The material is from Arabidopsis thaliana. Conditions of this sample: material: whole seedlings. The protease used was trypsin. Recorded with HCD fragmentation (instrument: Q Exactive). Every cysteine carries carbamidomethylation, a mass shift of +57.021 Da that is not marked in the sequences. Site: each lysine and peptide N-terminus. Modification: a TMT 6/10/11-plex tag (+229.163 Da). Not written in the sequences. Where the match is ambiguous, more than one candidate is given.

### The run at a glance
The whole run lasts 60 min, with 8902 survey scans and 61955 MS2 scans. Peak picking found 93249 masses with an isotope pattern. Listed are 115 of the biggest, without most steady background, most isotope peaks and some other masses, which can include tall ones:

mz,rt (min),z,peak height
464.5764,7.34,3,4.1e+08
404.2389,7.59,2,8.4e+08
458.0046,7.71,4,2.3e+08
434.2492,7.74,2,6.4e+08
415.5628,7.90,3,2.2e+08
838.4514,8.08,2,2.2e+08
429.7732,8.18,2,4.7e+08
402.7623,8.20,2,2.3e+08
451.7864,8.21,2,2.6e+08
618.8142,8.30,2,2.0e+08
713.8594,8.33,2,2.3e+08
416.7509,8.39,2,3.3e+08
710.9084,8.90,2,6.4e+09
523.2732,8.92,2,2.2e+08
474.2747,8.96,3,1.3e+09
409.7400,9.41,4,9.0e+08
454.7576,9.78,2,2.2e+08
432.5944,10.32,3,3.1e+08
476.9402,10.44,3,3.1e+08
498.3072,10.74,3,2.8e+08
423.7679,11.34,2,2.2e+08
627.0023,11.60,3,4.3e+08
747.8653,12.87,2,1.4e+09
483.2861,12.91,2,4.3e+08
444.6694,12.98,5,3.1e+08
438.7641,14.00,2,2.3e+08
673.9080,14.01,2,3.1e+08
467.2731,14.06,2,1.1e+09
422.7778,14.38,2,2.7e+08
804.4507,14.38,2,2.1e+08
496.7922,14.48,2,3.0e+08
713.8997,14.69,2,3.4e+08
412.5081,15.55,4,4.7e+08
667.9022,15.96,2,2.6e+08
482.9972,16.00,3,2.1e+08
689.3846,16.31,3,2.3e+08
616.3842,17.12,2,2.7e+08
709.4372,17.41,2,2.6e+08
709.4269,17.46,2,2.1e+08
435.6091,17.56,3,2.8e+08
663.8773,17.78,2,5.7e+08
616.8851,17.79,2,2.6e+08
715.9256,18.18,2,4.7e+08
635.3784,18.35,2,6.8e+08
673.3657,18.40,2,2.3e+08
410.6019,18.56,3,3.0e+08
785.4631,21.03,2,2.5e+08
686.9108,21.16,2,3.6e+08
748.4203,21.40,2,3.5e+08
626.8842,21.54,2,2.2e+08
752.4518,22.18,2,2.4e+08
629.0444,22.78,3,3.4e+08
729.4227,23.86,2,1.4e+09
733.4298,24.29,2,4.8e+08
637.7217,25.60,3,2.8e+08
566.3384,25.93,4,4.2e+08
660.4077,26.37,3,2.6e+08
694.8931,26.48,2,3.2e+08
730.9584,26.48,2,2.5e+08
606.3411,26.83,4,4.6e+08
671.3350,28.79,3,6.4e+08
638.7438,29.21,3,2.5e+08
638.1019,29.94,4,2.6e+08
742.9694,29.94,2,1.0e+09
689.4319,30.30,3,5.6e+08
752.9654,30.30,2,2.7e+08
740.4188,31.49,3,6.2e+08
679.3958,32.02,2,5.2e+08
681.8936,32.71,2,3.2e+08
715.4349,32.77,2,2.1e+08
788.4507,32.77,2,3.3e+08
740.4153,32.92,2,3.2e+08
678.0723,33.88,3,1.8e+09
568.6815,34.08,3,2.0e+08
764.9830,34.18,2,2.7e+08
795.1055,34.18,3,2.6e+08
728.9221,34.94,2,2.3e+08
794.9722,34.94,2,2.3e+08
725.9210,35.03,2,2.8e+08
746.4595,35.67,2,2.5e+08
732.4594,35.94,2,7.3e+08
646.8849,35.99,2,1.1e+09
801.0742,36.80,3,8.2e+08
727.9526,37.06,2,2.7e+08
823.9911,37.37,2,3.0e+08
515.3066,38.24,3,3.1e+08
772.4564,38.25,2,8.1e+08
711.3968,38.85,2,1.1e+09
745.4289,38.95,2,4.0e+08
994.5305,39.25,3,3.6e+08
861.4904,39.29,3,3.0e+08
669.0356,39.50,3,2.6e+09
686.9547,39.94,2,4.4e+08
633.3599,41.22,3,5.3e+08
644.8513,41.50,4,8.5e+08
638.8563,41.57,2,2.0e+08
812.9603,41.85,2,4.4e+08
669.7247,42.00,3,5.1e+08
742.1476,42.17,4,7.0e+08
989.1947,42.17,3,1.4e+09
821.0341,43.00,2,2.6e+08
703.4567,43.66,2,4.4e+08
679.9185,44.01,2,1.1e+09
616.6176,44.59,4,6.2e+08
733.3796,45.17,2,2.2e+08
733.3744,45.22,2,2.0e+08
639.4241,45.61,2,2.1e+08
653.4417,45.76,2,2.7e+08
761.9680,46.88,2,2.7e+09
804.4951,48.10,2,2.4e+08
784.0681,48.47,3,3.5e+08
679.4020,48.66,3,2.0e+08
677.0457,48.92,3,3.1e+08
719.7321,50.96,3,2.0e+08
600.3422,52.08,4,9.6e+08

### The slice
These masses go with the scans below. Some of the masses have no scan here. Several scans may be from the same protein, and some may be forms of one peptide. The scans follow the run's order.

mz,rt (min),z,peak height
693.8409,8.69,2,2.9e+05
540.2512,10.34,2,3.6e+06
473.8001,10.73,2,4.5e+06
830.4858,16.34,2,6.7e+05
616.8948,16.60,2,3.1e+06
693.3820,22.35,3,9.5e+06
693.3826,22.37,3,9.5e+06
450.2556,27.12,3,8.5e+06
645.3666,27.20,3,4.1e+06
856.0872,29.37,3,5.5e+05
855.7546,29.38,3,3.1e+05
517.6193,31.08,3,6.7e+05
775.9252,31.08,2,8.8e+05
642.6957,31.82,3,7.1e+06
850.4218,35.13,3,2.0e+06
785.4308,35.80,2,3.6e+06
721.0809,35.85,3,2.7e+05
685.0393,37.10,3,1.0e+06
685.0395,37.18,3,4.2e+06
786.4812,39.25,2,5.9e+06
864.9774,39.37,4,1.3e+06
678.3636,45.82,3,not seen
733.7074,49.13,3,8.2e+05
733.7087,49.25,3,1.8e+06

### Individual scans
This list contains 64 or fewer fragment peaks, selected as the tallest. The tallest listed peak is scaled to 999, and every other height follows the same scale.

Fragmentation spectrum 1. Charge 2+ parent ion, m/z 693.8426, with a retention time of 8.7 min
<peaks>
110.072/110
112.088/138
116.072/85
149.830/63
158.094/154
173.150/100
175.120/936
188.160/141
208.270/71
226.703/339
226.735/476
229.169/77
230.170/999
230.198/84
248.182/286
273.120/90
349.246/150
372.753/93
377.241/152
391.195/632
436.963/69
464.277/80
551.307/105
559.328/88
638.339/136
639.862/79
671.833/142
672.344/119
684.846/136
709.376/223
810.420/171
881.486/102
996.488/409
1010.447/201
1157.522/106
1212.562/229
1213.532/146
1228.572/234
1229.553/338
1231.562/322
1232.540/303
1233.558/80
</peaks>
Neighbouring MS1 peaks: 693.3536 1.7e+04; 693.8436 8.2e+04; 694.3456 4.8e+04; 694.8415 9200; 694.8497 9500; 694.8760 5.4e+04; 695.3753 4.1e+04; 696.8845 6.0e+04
Best match: no peptide assigned

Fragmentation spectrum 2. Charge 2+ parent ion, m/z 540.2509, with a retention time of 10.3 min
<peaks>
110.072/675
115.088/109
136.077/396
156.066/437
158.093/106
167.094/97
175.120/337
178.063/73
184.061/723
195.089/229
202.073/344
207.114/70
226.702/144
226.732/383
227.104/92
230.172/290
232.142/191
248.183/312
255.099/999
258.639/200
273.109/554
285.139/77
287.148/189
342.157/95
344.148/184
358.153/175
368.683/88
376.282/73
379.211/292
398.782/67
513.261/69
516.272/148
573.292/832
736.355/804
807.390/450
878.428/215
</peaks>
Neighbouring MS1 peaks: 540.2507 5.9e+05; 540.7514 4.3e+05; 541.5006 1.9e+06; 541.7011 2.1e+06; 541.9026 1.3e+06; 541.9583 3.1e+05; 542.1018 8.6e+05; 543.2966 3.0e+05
Best match: unknown

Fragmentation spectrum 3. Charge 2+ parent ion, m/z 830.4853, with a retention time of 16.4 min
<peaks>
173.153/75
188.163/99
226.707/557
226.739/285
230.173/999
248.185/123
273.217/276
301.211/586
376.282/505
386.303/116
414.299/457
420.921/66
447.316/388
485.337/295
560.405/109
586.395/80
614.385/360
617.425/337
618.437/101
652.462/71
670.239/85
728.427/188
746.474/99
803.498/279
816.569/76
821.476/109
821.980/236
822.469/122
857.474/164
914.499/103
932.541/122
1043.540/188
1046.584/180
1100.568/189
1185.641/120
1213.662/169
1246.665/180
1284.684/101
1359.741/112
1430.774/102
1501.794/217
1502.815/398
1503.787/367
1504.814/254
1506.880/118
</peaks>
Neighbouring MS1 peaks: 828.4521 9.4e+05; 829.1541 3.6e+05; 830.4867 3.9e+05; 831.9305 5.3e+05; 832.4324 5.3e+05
Best match: ALAENEGEGIAK
Assignment confidence: 50%
Also possible: ALAENEGEGLAK (50%)
Explained peaks, taking the likeliest candidate: 230.17 cleaved tag, 273.22 a1, 301.21 b1, 376.28 y1, 386.30 a2, 414.30 b2, 447.32 y2, 485.34 b3, 560.41 y3, 586.40 a4, 614.39 b4, 617.43 y4, 618.44 y4 M+1, 728.43 b5, 746.47 y5, 803.50 y6, 821.48 parent-18(2+), 821.98 parent-17(2+), 822.47 parent-17(2+) M+1, 857.47 b6, 914.50 b7, 932.54 y7, 1043.54 b8, 1046.58 y8, 1100.57 b9, 1185.64 a10, 1213.66 b10, 1246.67 y10, 1284.68 b11, 1359.74 y11

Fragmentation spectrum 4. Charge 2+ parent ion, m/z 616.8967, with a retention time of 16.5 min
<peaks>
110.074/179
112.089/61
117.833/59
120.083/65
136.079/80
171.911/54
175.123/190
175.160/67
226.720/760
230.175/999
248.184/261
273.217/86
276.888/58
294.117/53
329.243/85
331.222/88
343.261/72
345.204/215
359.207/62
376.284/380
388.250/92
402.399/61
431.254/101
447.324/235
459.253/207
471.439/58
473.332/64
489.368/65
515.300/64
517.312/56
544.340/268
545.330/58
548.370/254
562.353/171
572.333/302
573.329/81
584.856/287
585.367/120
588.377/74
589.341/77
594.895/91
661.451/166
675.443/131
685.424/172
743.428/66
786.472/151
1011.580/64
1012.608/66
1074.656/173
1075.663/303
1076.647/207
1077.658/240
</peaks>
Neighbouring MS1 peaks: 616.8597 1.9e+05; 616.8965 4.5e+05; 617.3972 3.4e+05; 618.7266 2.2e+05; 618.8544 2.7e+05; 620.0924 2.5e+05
Best match: DNIITAK
Assignment confidence: 95%
Also possible: none found
Explained peaks: 230.18 cleaved tag, 345.20 b1, 376.28 y1, 431.25 a2, 447.32 y2, 459.25 b2, 544.34 a3, 548.37 y3, 572.33 b3, 573.33 b3 M+1, 661.45 y4, 685.42 b4, 786.47 b5

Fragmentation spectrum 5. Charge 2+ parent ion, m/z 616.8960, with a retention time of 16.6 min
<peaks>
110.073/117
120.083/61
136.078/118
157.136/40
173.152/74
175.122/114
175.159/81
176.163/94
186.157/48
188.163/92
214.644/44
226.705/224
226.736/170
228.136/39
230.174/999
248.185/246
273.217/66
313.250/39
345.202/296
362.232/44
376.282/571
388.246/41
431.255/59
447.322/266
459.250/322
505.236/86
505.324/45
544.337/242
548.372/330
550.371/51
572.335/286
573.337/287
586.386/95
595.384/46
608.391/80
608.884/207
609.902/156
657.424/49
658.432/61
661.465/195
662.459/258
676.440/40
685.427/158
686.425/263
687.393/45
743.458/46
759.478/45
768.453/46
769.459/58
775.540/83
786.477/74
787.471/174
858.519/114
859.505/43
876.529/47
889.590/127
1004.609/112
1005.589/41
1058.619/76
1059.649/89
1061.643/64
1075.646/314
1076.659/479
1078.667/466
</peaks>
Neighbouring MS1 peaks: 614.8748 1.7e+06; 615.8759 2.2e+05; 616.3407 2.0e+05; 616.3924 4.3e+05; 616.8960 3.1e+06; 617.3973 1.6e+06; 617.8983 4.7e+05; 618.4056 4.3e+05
The same precursor as scan 4 and at about the same time. Shared peaks include scan 4's b2, b3, b4, b5, y1, y2, y3 and y4.
Best match: DNIITAK
Assignment confidence: 95%
Also possible: none found
Explained peaks: 230.17 cleaved tag, 345.20 b1, 376.28 y1, 431.26 a2, 447.32 y2, 459.25 b2, 544.34 a3, 548.37 y3, 572.34 b3, 608.39 parent-17(2+), 657.42 a4, 661.47 y4, 685.43 b4, 768.45 b5-18, 769.46 b5-17, 786.48 b5

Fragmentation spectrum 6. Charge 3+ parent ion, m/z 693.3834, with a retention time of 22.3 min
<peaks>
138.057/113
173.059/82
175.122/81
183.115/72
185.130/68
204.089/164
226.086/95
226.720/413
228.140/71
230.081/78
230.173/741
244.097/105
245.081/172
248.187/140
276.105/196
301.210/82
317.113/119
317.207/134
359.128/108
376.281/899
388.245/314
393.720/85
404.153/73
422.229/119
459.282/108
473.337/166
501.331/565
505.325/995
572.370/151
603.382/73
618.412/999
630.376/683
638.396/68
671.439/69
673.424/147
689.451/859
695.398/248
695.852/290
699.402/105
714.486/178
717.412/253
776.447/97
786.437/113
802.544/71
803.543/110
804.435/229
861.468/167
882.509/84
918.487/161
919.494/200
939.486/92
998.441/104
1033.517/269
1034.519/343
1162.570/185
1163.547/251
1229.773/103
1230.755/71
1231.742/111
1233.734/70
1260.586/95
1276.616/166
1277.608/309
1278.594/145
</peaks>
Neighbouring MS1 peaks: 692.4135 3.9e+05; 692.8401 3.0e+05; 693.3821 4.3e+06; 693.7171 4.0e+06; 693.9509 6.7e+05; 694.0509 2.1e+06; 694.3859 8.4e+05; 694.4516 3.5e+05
Best match: SAIESSGGDENLALEK
Assignment confidence: 99%
Also possible: none found
Explained peaks: 173.06 int. GD, 185.13 int. AI, 226.09 int. EN-18, 228.14 int. NL, 230.08 int. GGD, 230.17 cleaved tag, 244.10 int. EN, 245.08 int. DE, 317.11 int. SGGD, 317.21 b1, 359.13 int. DEN, 376.28 y1, 388.25 b2, 473.34 a3, 501.33 b3, 505.33 y2, 618.41 y3, 630.38 b4, 671.44 y4-18, 689.45 y4, 699.40 b5-18, 717.41 b5, 776.45 a6, 786.44 b6-18, 802.54 y5, 804.44 b6, 861.47 b7, 918.49 b8, 1033.52 b9, 1034.52 b9 M+1, 1162.57 b10, 1276.62 b11

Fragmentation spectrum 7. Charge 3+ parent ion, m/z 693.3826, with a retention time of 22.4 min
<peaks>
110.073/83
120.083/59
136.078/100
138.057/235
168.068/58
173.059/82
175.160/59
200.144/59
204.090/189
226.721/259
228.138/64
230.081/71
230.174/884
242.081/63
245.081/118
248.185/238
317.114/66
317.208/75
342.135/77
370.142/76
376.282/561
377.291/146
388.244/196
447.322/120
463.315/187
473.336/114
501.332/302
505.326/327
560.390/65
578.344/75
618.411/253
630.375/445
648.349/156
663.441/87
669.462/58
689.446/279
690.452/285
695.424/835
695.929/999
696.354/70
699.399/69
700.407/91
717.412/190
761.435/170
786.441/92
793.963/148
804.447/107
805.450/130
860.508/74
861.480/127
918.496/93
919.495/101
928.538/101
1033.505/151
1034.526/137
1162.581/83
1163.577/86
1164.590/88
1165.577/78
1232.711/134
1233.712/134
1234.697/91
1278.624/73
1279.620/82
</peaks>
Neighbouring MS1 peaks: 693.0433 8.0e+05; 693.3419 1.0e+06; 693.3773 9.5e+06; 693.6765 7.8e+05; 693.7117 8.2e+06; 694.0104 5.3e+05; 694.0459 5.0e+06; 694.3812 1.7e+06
Same precursor as scan 6 and at about the same time. The peaks in common include that scan's b7, b8, b9, b10, y1, y2, y3 and y4.
Best match: SAIESSGGDENLALEK
Assignment confidence: 99%
Also possible: none found
Explained peaks: 230.08 int. GGD, 230.17 cleaved tag, 317.11 int. SGGD, 317.21 b1, 376.28 y1, 377.29 y1 M+1, 388.24 b2, 473.34 a3, 501.33 b3, 505.33 y2, 618.41 y3, 630.38 b4, 689.45 y4, 699.40 b5-18, 717.41 b5, 786.44 b6-18, 804.45 b6, 861.48 b7, 918.50 b8, 919.50 b8 M+1, 1033.51 b9, 1162.58 b10, 1163.58 b10 M+1, 1164.59 b10 M+2, 1165.58 b10 M+3

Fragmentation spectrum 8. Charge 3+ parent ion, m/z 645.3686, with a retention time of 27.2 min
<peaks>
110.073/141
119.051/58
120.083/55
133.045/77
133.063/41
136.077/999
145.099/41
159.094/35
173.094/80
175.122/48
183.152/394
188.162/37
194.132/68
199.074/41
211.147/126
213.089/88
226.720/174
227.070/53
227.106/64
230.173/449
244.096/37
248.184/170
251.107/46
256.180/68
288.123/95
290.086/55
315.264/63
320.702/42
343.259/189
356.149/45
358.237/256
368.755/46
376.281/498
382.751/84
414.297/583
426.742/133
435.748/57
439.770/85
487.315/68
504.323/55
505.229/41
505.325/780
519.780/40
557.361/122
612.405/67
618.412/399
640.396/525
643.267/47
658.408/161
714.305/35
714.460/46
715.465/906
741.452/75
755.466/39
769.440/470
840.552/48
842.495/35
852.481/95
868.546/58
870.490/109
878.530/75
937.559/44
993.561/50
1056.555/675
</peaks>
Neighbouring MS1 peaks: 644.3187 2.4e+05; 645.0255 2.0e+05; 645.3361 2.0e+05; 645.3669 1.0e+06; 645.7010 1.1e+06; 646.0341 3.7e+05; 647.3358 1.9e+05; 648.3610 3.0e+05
Best match: LAPEETADYPIEK
Assignment confidence: 99%
Also possible: none found
Explained peaks: 136.08 immonium Y, 145.10 int. TA-28, 173.09 int. TA, 183.15 int. PI-28, 211.15 int. PI, 227.11 int. PE, 230.17 cleaved tag, 288.12 int. TAD, 315.26 a1, 343.26 b1, 356.15 int. PEE, 358.24 y4(2+), 376.28 y1, 414.30 b2, 439.77 y5(2+), 487.32 y2-18, 505.33 y2, 612.41 a4, 618.41 y3, 640.40 b4, 643.27 int. PEETAD, 715.47 y4, 741.45 a5, 769.44 b5, 842.50 a6, 852.48 b6-18, 870.49 b6, 878.53 y5, 993.56 y6, 1056.56 b8

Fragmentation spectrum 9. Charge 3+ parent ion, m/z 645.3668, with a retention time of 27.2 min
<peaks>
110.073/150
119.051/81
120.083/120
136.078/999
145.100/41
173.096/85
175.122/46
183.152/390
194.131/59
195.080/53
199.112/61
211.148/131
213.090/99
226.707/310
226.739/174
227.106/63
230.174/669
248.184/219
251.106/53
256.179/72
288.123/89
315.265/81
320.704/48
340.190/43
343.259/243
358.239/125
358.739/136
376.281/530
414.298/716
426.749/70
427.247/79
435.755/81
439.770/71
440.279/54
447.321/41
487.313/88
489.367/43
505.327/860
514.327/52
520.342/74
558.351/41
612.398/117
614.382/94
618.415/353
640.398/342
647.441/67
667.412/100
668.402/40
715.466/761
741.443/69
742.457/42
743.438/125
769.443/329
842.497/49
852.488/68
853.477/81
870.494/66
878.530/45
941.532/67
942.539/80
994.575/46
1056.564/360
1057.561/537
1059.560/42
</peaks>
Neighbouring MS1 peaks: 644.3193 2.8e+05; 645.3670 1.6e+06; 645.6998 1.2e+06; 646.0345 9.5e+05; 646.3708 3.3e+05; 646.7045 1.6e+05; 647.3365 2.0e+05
The same precursor as scan 8 and at about the same time. The peaks in common include that scan's b8, y1, y2, y3, y4, y4(2+), y5 and y5(2+).
Best match: LAPEETADYPIEK
Assignment confidence: 99%
Also possible: none found
Explained peaks: 136.08 immonium Y, 145.10 int. TA-28, 173.10 int. TA, 183.15 int. PI-28, 199.11 int. PE-28, 211.15 int. PI, 227.11 int. PE, 230.17 cleaved tag, 288.12 int. TAD, 315.27 a1, 340.19 int. PIE, 343.26 b1, 358.24 y4(2+), 376.28 y1, 414.30 b2, 439.77 y5(2+), 440.28 y5(2+) M+1, 487.31 y2-18, 505.33 y2, 612.40 a4, 618.42 y3, 640.40 b4, 715.47 y4, 741.44 a5, 742.46 a5 M+1, 769.44 b5, 842.50 a6, 852.49 b6-18, 870.49 b6, 878.53 y5, 941.53 b7, 1056.56 b8

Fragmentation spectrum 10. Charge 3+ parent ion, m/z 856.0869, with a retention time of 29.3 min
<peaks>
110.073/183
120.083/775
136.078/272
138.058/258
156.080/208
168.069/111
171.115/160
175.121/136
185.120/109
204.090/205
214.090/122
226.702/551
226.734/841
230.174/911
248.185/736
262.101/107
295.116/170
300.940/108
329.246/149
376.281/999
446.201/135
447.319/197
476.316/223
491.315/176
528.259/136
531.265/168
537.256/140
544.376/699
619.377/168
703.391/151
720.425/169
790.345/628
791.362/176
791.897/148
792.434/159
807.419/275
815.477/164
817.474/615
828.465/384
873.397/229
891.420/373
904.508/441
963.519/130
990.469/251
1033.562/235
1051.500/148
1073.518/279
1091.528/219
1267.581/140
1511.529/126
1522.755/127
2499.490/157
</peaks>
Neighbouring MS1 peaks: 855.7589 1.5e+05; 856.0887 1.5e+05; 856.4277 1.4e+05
Best match: ADDGSDTVTFM[Oxidation]FESPTQDK picked at isotope +1
Assignment confidence: 99%
Also possible: none found
Explained peaks: 120.08 immonium F, 230.17 cleaved tag, 376.28 y1, 491.32 y2, 531.27 b3, 619.38 y3, 703.39 y4-17, 720.43 y4, 790.35 b6, 791.36 b6 M+1, 817.47 y5, 873.40 b7-18, 891.42 b7, 904.51 y6, 990.47 b8, 1033.56 y7, 1073.52 b9-18, 1091.53 b9

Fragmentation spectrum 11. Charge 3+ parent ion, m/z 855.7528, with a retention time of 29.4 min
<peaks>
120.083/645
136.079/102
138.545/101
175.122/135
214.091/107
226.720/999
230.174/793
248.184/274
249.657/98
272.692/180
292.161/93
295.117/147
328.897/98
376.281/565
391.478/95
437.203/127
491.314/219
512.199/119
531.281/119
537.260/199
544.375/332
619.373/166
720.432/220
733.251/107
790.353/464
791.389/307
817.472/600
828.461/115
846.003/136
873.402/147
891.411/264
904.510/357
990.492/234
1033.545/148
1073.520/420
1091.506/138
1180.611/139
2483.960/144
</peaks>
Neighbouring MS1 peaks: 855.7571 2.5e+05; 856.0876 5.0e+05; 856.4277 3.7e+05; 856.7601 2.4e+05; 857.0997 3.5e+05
Best match: ADDGSDTVTFM[Oxidation]FESPTQDK
Assignment confidence: 99%
Also possible: none found
Explained peaks: 120.08 immonium F, 230.17 cleaved tag, 295.12 int. FM[Oxidation], 376.28 y1, 491.31 y2, 531.28 b3, 619.37 y3, 720.43 y4, 790.35 b6, 817.47 y5, 873.40 b7-18, 891.41 b7, 904.51 y6, 990.49 b8, 1033.55 y7, 1073.52 b9-18, 1091.51 b9, 1180.61 y8

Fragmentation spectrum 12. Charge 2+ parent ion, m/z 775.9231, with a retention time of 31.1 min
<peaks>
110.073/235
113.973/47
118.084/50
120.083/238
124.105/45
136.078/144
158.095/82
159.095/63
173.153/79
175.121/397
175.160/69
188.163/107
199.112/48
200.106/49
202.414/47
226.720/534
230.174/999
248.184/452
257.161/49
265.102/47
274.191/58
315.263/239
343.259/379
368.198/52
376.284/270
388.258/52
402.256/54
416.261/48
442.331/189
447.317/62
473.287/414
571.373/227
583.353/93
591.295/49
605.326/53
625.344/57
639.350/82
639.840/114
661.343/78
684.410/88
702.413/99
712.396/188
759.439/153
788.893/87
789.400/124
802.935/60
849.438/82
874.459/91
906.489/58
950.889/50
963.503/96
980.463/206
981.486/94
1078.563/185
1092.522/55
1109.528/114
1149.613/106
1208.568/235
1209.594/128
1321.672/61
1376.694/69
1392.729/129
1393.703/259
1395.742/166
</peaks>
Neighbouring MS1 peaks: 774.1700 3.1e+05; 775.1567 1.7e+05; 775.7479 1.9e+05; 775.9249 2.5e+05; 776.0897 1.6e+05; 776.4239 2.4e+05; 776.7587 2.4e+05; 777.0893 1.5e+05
Best match: LVEMGFGDAQVR
Assignment confidence: 99%
Also possible: none found
Explained peaks: 120.08 immonium F, 158.10 y1-17, 175.12 y1, 200.11 int. AQ, 230.17 cleaved tag, 257.16 y2-17, 274.19 y2, 315.26 a1, 343.26 b1, 402.26 y3, 442.33 b2, 473.29 y4, 571.37 b3, 684.41 b4-18, 702.41 b4, 759.44 b5, 849.44 y8, 906.49 b6, 963.50 b7, 980.46 y9, 1078.56 b8, 1092.52 y10-17, 1109.53 y10, 1149.61 b9, 1208.57 y11, 1376.69 b11

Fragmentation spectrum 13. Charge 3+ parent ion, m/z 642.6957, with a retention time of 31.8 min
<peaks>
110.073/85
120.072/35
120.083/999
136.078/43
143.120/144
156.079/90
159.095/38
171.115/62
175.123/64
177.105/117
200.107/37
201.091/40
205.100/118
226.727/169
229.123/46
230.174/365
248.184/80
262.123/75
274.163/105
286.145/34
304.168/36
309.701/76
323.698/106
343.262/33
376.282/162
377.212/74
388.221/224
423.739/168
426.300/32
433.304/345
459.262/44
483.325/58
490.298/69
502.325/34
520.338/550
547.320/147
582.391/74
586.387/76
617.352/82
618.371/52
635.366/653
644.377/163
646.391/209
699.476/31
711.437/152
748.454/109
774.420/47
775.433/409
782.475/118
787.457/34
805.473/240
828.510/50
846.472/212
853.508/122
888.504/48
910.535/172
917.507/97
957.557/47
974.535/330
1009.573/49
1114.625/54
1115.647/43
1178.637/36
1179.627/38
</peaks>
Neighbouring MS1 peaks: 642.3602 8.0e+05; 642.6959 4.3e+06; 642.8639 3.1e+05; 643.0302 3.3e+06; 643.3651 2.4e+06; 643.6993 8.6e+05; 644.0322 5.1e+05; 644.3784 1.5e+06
Best match: M[Oxidation]IGVEAAGFGLDSGK
Assignment confidence: 99%
Also possible: none found
Explained peaks: 120.08 immonium F, 143.12 int. IG-28, 171.12 int. IG, 177.11 int. GF-28, 200.11 int. AAG, 201.09 int. EA, 205.10 int. GF, 229.12 int. VE, 230.17 cleaved tag, 262.12 int. GFG, 286.15 int. GVE, 376.28 y1, 377.21 b1, 426.30 b2-64, 433.30 y2, 483.33 b3-64, 490.30 b2, 502.33 y3-18, 520.34 y3, 547.32 b3, 582.39 b4-64, 617.35 y4-18, 635.37 y4, 646.39 b4, 711.44 b5-64, 748.45 y5, 775.43 b5, 782.48 b6-64, 787.46 y6-18, 805.47 y6, 846.47 b6, 853.51 b7-64, 910.54 b8-64, 917.51 b7, 974.54 b8, 1009.57 y8, 1114.63 b10-64, 1115.65 b10-64 M+1, 1178.64 b10, 1179.63 b10 M+1

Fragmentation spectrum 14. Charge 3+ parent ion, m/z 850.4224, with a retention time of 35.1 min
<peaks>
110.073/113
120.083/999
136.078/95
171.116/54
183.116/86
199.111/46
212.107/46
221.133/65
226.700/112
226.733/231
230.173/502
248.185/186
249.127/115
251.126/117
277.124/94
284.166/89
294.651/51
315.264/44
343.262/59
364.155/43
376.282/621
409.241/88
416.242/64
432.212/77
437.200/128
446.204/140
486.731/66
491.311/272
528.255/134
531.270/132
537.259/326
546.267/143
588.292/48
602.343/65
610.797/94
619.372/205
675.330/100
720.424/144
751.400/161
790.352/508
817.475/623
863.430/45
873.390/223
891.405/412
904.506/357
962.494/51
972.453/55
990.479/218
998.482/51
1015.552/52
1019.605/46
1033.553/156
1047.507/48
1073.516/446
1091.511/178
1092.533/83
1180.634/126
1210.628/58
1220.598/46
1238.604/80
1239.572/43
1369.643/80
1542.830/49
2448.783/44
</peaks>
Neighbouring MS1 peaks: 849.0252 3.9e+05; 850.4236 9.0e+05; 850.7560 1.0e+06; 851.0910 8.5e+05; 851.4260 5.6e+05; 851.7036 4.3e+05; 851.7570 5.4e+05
Against scan 11, this peptide measures about 15.99 Da lighter. The peaks in common include scan 11's y1, y2, y3, y4, y5, y6, y7 and y8.
Best match: ADDGSDTVTFMFESPTQDK
Assignment confidence: 99%
Also possible: none found
Explained peaks: 120.08 immonium F, 171.12 int. PT-28, 199.11 int. PT, 221.13 int. TF-28, 230.17 cleaved tag, 249.13 int. TF, 277.12 int. FE, 364.16 int. FES, 376.28 y1, 409.24 y5(2+), 416.24 b2, 491.31 y2, 531.27 b3, 588.29 b4, 602.34 y3-17, 619.37 y3, 675.33 b5, 720.42 y4, 790.35 b6, 817.48 y5, 873.39 b7-18, 891.41 b7, 904.51 y6, 990.48 b8, 1015.55 y7-18, 1033.55 y7, 1073.52 b9-18, 1180.63 y8, 1238.60 b10, 1369.64 b11

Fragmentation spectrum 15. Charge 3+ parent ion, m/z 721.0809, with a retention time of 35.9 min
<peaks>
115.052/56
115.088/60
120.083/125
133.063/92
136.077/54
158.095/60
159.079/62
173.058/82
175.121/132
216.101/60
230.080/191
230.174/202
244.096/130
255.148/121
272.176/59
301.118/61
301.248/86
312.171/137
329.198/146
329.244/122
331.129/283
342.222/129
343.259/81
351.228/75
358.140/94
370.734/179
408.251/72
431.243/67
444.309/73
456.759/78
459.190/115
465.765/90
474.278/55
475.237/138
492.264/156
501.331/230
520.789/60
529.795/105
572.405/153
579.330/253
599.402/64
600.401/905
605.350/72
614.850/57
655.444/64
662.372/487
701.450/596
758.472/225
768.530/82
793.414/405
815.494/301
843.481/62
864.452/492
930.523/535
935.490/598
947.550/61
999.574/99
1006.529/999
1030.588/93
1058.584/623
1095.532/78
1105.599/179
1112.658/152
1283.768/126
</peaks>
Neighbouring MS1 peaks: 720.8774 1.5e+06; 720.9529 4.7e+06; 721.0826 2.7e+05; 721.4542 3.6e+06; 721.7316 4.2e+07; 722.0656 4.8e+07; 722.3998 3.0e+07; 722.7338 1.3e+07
Best match: APFTNGLGLENVNVVTQR picked at isotope +3
Assignment confidence: 45%
Also possible: GRILAGTCHSAKM[Oxidation]QR picked at isotope +1 (10%); another sequence or form (45%)
Explained peaks, taking the likeliest candidate: 120.08 immonium F, 158.10 y1-17, 175.12 y1, 230.17 cleaved tag, 408.25 y7(2+), 456.76 y8-17(2+), 520.79 y9-18(2+), 529.80 y9(2+), 614.85 y11(2+), 815.49 y7, 1058.58 y9

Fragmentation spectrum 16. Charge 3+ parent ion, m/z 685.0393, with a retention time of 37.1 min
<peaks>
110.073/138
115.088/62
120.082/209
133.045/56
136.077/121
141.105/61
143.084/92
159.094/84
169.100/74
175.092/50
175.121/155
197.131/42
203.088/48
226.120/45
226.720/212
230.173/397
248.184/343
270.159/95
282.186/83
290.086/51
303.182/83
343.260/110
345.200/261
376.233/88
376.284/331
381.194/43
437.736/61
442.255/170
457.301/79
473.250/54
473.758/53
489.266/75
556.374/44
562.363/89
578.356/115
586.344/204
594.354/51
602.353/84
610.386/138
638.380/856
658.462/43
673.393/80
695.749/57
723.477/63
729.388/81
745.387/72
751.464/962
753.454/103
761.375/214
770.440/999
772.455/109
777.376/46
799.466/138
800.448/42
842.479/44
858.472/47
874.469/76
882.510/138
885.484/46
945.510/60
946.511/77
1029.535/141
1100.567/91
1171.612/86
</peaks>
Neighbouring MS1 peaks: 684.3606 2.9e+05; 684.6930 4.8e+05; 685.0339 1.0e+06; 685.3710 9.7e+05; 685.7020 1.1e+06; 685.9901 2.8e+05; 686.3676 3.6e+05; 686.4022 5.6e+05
Best match: DPPVLMAAGSDPALWQR
Assignment confidence: 99%
Also possible: none found
Explained peaks: 115.09 int. AA-28, 141.11 int. PA-28, 143.08 int. AA, 159.09 immonium W, 169.10 int. PA, 175.09 int. MA-28, 175.12 y1, 197.13 int. PV, 203.09 int. MA, 230.17 cleaved tag, 282.19 int. PAL, 303.18 y2, 345.20 b1, 442.26 b2, 489.27 y3, 602.35 y4, 610.39 a4, 638.38 b4, 673.39 y5, 723.48 a5, 751.46 b5, 770.44 y6, 882.51 b6, 885.48 y7, 1029.54 y9, 1100.57 y10, 1171.61 y11

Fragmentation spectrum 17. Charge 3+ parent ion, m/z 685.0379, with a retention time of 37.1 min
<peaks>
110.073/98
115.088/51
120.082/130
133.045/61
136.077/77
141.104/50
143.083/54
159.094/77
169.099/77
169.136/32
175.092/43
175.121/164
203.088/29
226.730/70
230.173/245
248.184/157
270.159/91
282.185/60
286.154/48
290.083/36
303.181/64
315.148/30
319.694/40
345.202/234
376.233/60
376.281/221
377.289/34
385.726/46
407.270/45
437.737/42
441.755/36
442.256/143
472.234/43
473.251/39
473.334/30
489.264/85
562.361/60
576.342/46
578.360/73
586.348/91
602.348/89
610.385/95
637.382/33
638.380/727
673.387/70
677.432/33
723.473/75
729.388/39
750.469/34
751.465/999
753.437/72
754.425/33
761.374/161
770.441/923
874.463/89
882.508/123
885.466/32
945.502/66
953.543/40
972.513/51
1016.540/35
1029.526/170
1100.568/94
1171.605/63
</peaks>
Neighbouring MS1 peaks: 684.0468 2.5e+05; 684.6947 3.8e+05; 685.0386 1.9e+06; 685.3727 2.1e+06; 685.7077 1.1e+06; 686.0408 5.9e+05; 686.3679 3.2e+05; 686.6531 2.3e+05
The same precursor as scan 16 and at about the same time. The peaks in common include that scan's y3, y4, y5, y6, y7, y9, y10 and y11.
Best match: DPPVLMAAGSDPALWQR
Assignment confidence: 99%
Also possible: none found
Explained peaks: 115.09 int. AA-28, 141.10 int. PA-28, 143.08 int. AA, 159.09 immonium W, 169.10 int. PA, 175.09 int. MA-28, 175.12 y1, 203.09 int. MA, 230.17 cleaved tag, 282.19 int. PAL, 286.15 y2-17, 303.18 y2, 315.15 int. WQ, 345.20 b1, 385.73 y6(2+), 407.27 int. PPVL, 442.26 b2, 472.23 y3-17, 489.26 y3, 602.35 y4, 610.39 a4, 638.38 b4, 673.39 y5, 723.47 a5, 751.47 b5, 770.44 y6, 882.51 b6, 885.47 y7, 953.54 b7, 1029.53 y9, 1100.57 y10, 1171.61 y11

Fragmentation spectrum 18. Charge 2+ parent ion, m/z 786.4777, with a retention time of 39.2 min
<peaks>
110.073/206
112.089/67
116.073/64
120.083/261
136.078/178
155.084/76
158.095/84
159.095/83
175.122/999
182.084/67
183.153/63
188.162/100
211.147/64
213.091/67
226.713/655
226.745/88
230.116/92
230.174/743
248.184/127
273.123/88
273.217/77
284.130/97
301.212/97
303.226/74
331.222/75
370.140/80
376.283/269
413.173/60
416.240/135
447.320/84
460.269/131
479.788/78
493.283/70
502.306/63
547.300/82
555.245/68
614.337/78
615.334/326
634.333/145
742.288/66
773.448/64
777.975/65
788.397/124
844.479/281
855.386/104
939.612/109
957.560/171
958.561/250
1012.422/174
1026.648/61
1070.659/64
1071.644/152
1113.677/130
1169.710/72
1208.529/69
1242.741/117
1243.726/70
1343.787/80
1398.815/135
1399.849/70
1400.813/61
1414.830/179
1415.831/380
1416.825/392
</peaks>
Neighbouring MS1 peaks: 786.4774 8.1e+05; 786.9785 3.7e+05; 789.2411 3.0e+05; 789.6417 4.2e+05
Best match: TESSPLLLVIDR
Assignment confidence: 99%
Also possible: none found
Explained peaks: 112.09 immonium R-17, 158.10 y1-17, 175.12 y1, 230.17 cleaved tag, 273.12 y2-17, 303.23 a1, 331.22 b1, 460.27 b2, 502.31 y4, 547.30 b3, 634.33 b4, 777.98 parent-17(2+), 844.48 b6, 957.56 b7, 1070.66 b8, 1169.71 b9

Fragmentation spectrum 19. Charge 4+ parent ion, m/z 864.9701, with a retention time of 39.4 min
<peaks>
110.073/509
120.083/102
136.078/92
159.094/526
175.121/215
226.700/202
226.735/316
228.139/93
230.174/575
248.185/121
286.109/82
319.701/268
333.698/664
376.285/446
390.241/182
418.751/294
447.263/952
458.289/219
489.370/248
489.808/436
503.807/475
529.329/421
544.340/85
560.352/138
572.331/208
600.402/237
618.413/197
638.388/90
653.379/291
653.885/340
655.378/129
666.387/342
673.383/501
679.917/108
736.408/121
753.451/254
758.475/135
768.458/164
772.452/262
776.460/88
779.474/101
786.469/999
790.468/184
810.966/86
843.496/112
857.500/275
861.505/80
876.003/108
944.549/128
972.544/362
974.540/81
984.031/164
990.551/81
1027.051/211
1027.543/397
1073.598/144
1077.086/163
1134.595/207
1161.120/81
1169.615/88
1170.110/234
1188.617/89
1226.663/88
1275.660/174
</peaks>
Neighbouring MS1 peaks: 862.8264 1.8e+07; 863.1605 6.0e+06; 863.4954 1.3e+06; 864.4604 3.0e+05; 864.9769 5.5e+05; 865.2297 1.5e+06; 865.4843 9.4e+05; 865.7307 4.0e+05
Best match: LDAHLGGLLADVSSEEDFSGKPGQSTVLR
Assignment confidence: 99%
Also possible: none found
Explained peaks: 110.07 immonium H, 120.08 immonium F, 175.12 y1, 228.14 int. LGG, 230.17 cleaved tag, 333.70 b4(2+), 390.24 b5(2+), 418.75 b6(2+), 447.26 b7(2+), 458.29 b2, 503.81 b8(2+), 529.33 b3, 560.35 b9(2+), 638.39 a4, 653.38 b11(2+), 653.89 b11(2+) M+1, 666.39 b4, 679.92 y11(2+), 753.45 y12(2+), 779.47 b5, 810.97 y13(2+), 857.50 y8, 1027.05 y17(2+), 1027.54 y17(2+) M+1, 1169.62 y20(2+), 1170.11 y20(2+) M+1
Apparently also in the isolation window: DNLTLWTSDLNDEAGDDIK/3 at m/z 865.12, with 376.29 y1, 489.37 y2, 572.33 b3, 673.38 b4, 776.46 y5, 786.47 b5, 972.54 b6, 1073.60 b7, 1275.66 b9

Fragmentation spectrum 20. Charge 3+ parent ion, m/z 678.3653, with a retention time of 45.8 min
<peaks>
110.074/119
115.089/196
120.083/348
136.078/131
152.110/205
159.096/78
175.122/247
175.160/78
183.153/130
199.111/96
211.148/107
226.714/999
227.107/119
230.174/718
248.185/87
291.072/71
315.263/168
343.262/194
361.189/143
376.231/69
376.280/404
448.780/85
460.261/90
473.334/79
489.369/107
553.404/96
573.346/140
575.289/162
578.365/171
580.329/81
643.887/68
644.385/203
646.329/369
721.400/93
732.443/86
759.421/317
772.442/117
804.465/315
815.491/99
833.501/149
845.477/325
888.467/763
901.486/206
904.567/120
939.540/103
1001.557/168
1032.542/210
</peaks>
Best match: SEEALEIMEQAIVADR
Assignment confidence: 99%
Also possible: none found
Explained peaks: 175.12 y1, 230.17 cleaved tag, 361.19 y3, 460.26 y4, 573.35 y5, 575.29 b3, 644.39 y6, 646.33 b4, 759.42 b5, 772.44 y7, 888.47 b6, 901.49 y8, 1001.56 b7, 1032.54 y9

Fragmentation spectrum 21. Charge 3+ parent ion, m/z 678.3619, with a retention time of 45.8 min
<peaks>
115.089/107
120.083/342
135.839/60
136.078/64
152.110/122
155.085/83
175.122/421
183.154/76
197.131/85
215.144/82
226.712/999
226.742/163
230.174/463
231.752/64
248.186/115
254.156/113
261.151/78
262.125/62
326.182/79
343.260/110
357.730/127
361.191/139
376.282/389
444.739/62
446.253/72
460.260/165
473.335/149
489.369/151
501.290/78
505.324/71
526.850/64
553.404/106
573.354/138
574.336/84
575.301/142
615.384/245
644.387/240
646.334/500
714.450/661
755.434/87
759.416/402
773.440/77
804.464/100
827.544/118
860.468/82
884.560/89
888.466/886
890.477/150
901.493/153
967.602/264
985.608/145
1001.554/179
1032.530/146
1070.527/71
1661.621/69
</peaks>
Same precursor as scan 20 and at about the same time. Recurring here: scan 20's b7, y1, y3, y4, y5, y6, y8 and y9.
Best match: SEEALEIMEQAIVADR
Assignment confidence: 99%
Also possible: none found
Explained peaks: 175.12 y1, 230.17 cleaved tag, 361.19 y3, 446.25 b2, 460.26 y4, 573.35 y5, 575.30 b3, 644.39 y6, 646.33 b4, 755.43 y7-17, 759.42 b5, 860.47 a6, 888.47 b6, 901.49 y8, 1001.55 b7, 1032.53 y9

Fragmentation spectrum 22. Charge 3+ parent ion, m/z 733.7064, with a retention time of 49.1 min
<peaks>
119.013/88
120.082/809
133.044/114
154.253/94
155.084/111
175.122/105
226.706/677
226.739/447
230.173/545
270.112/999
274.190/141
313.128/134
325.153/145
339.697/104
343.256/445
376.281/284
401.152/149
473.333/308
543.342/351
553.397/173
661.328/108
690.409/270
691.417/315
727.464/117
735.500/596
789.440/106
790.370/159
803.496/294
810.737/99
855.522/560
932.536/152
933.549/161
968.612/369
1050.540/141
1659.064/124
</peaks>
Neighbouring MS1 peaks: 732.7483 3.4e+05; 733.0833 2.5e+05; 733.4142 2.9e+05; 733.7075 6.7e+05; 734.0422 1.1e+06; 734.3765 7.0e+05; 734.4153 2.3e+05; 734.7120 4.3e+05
Best match: IAEFLECGFIEEEEVR
Assignment confidence: 99%
Also possible: none found
Explained peaks: 120.08 immonium F, 133.04 immonium C(cam), 175.12 y1, 230.17 cleaved tag, 274.19 y2, 343.26 b1, 543.34 b3, 661.33 y5, 690.41 b4, 790.37 y6, 803.50 b5, 932.54 b6, 933.55 b6 M+1, 1050.54 y8

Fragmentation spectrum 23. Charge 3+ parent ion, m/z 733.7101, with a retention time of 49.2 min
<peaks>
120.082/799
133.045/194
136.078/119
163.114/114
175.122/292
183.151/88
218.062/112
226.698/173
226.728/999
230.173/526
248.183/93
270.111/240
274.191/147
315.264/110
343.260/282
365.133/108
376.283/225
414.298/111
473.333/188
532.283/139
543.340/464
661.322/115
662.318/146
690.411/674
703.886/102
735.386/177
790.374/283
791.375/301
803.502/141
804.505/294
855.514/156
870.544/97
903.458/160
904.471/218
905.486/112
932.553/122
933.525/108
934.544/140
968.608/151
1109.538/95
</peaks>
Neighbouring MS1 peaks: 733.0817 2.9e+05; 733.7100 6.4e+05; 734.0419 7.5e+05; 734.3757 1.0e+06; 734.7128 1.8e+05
Same precursor as scan 22 and at about the same time. Shared peaks include scan 22's b3, b4, b5, b6, y1, y2, y5 and y6.
Best match: IAEFLECGFIEEEEVR
Assignment confidence: 99%
Also possible: none found
Explained peaks: 120.08 immonium F, 133.05 immonium C(cam), 175.12 y1, 218.06 int. CG, 230.17 cleaved tag, 274.19 y2, 315.26 a1, 343.26 b1, 365.13 int. CGF, 414.30 b2, 532.28 y4, 543.34 b3, 661.32 y5, 690.41 b4, 790.37 y6, 803.50 b5, 903.46 y7, 932.55 b6

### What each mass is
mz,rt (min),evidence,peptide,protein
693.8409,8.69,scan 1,unknown,-
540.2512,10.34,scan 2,unknown,-
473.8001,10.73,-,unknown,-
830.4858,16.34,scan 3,ALAENEGEGIAK (I or L uncertain),LPD1 (or a close relative)
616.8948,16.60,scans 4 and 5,DNIITAK,LPD1
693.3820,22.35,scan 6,SAIESSGGDENLALEK,UBC27
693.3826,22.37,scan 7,SAIESSGGDENLALEK,UBC27
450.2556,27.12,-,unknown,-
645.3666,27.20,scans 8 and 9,LAPEETADYPIEK,SOT12
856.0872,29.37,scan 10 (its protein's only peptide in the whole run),ADDGSDTVTFM[Oxidation]FESPTQDK picked at isotope +1,PCNA2 (rests on one peptide)
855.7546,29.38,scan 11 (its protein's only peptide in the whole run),ADDGSDTVTFM[Oxidation]FESPTQDK,PCNA2 (rests on one peptide)
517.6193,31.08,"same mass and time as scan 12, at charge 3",LVEMGFGDAQVR,UBC27
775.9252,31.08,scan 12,LVEMGFGDAQVR,UBC27
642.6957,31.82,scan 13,M[Oxidation]IGVEAAGFGLDSGK,TSB1 (or a close relative)
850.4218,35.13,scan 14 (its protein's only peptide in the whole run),ADDGSDTVTFMFESPTQDK,PCNA2 (rests on one peptide)
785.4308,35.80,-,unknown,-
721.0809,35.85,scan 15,APFTNGLGLENVNVVTQR picked at isotope +3 (only a guess),"LPD1, if the peptide is right"
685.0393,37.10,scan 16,DPPVLMAAGSDPALWQR,TSB1
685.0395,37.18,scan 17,DPPVLMAAGSDPALWQR,TSB1
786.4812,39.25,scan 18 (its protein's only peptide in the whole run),TESSPLLLVIDR,VPS45 (rests on one peptide)
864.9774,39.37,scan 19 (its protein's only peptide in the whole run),LDAHLGGLLADVSSEEDFSGKPGQSTVLR,LAP2 (rests on one peptide)
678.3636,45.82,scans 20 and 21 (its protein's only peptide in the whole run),SEEALEIMEQAIVADR,CDC27B (rests on one peptide)
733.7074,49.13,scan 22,IAEFLECGFIEEEEVR,SOT12
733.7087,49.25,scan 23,IAEFLECGFIEEEEVR,SOT12

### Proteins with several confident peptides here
- Scans 3, 4 and 5: 2 peptides of Dihydrolipoyl dehydrogenase 1, chloroplastic (LPD1, A8MS68). These scans cover residues 212-218 and 481-492 of its 623 residues. 1 of the peptides could also come from a close relative. Scan 15 may belong here too.
- Scans 6, 7 and 12: 2 peptides of Ubiquitin-conjugating enzyme E2 27 (UBC27, Q9FI61). These scans cover residues 161-188 of its 192 residues.
- Scans 8, 9, 22 and 23: 2 peptides of Cytosolic sulfotransferase 12 (SOT12, P52839). These scans cover residues 178-190 and 242-257 of its 326 residues.
- Scans 13, 16 and 17: 2 peptides of Tryptophan synthase beta chain 1, chloroplastic (TSB1, P14671). These scans cover residues 58-74 and 330-344 of its 470 residues. 1 of the peptides could also come from a close relative.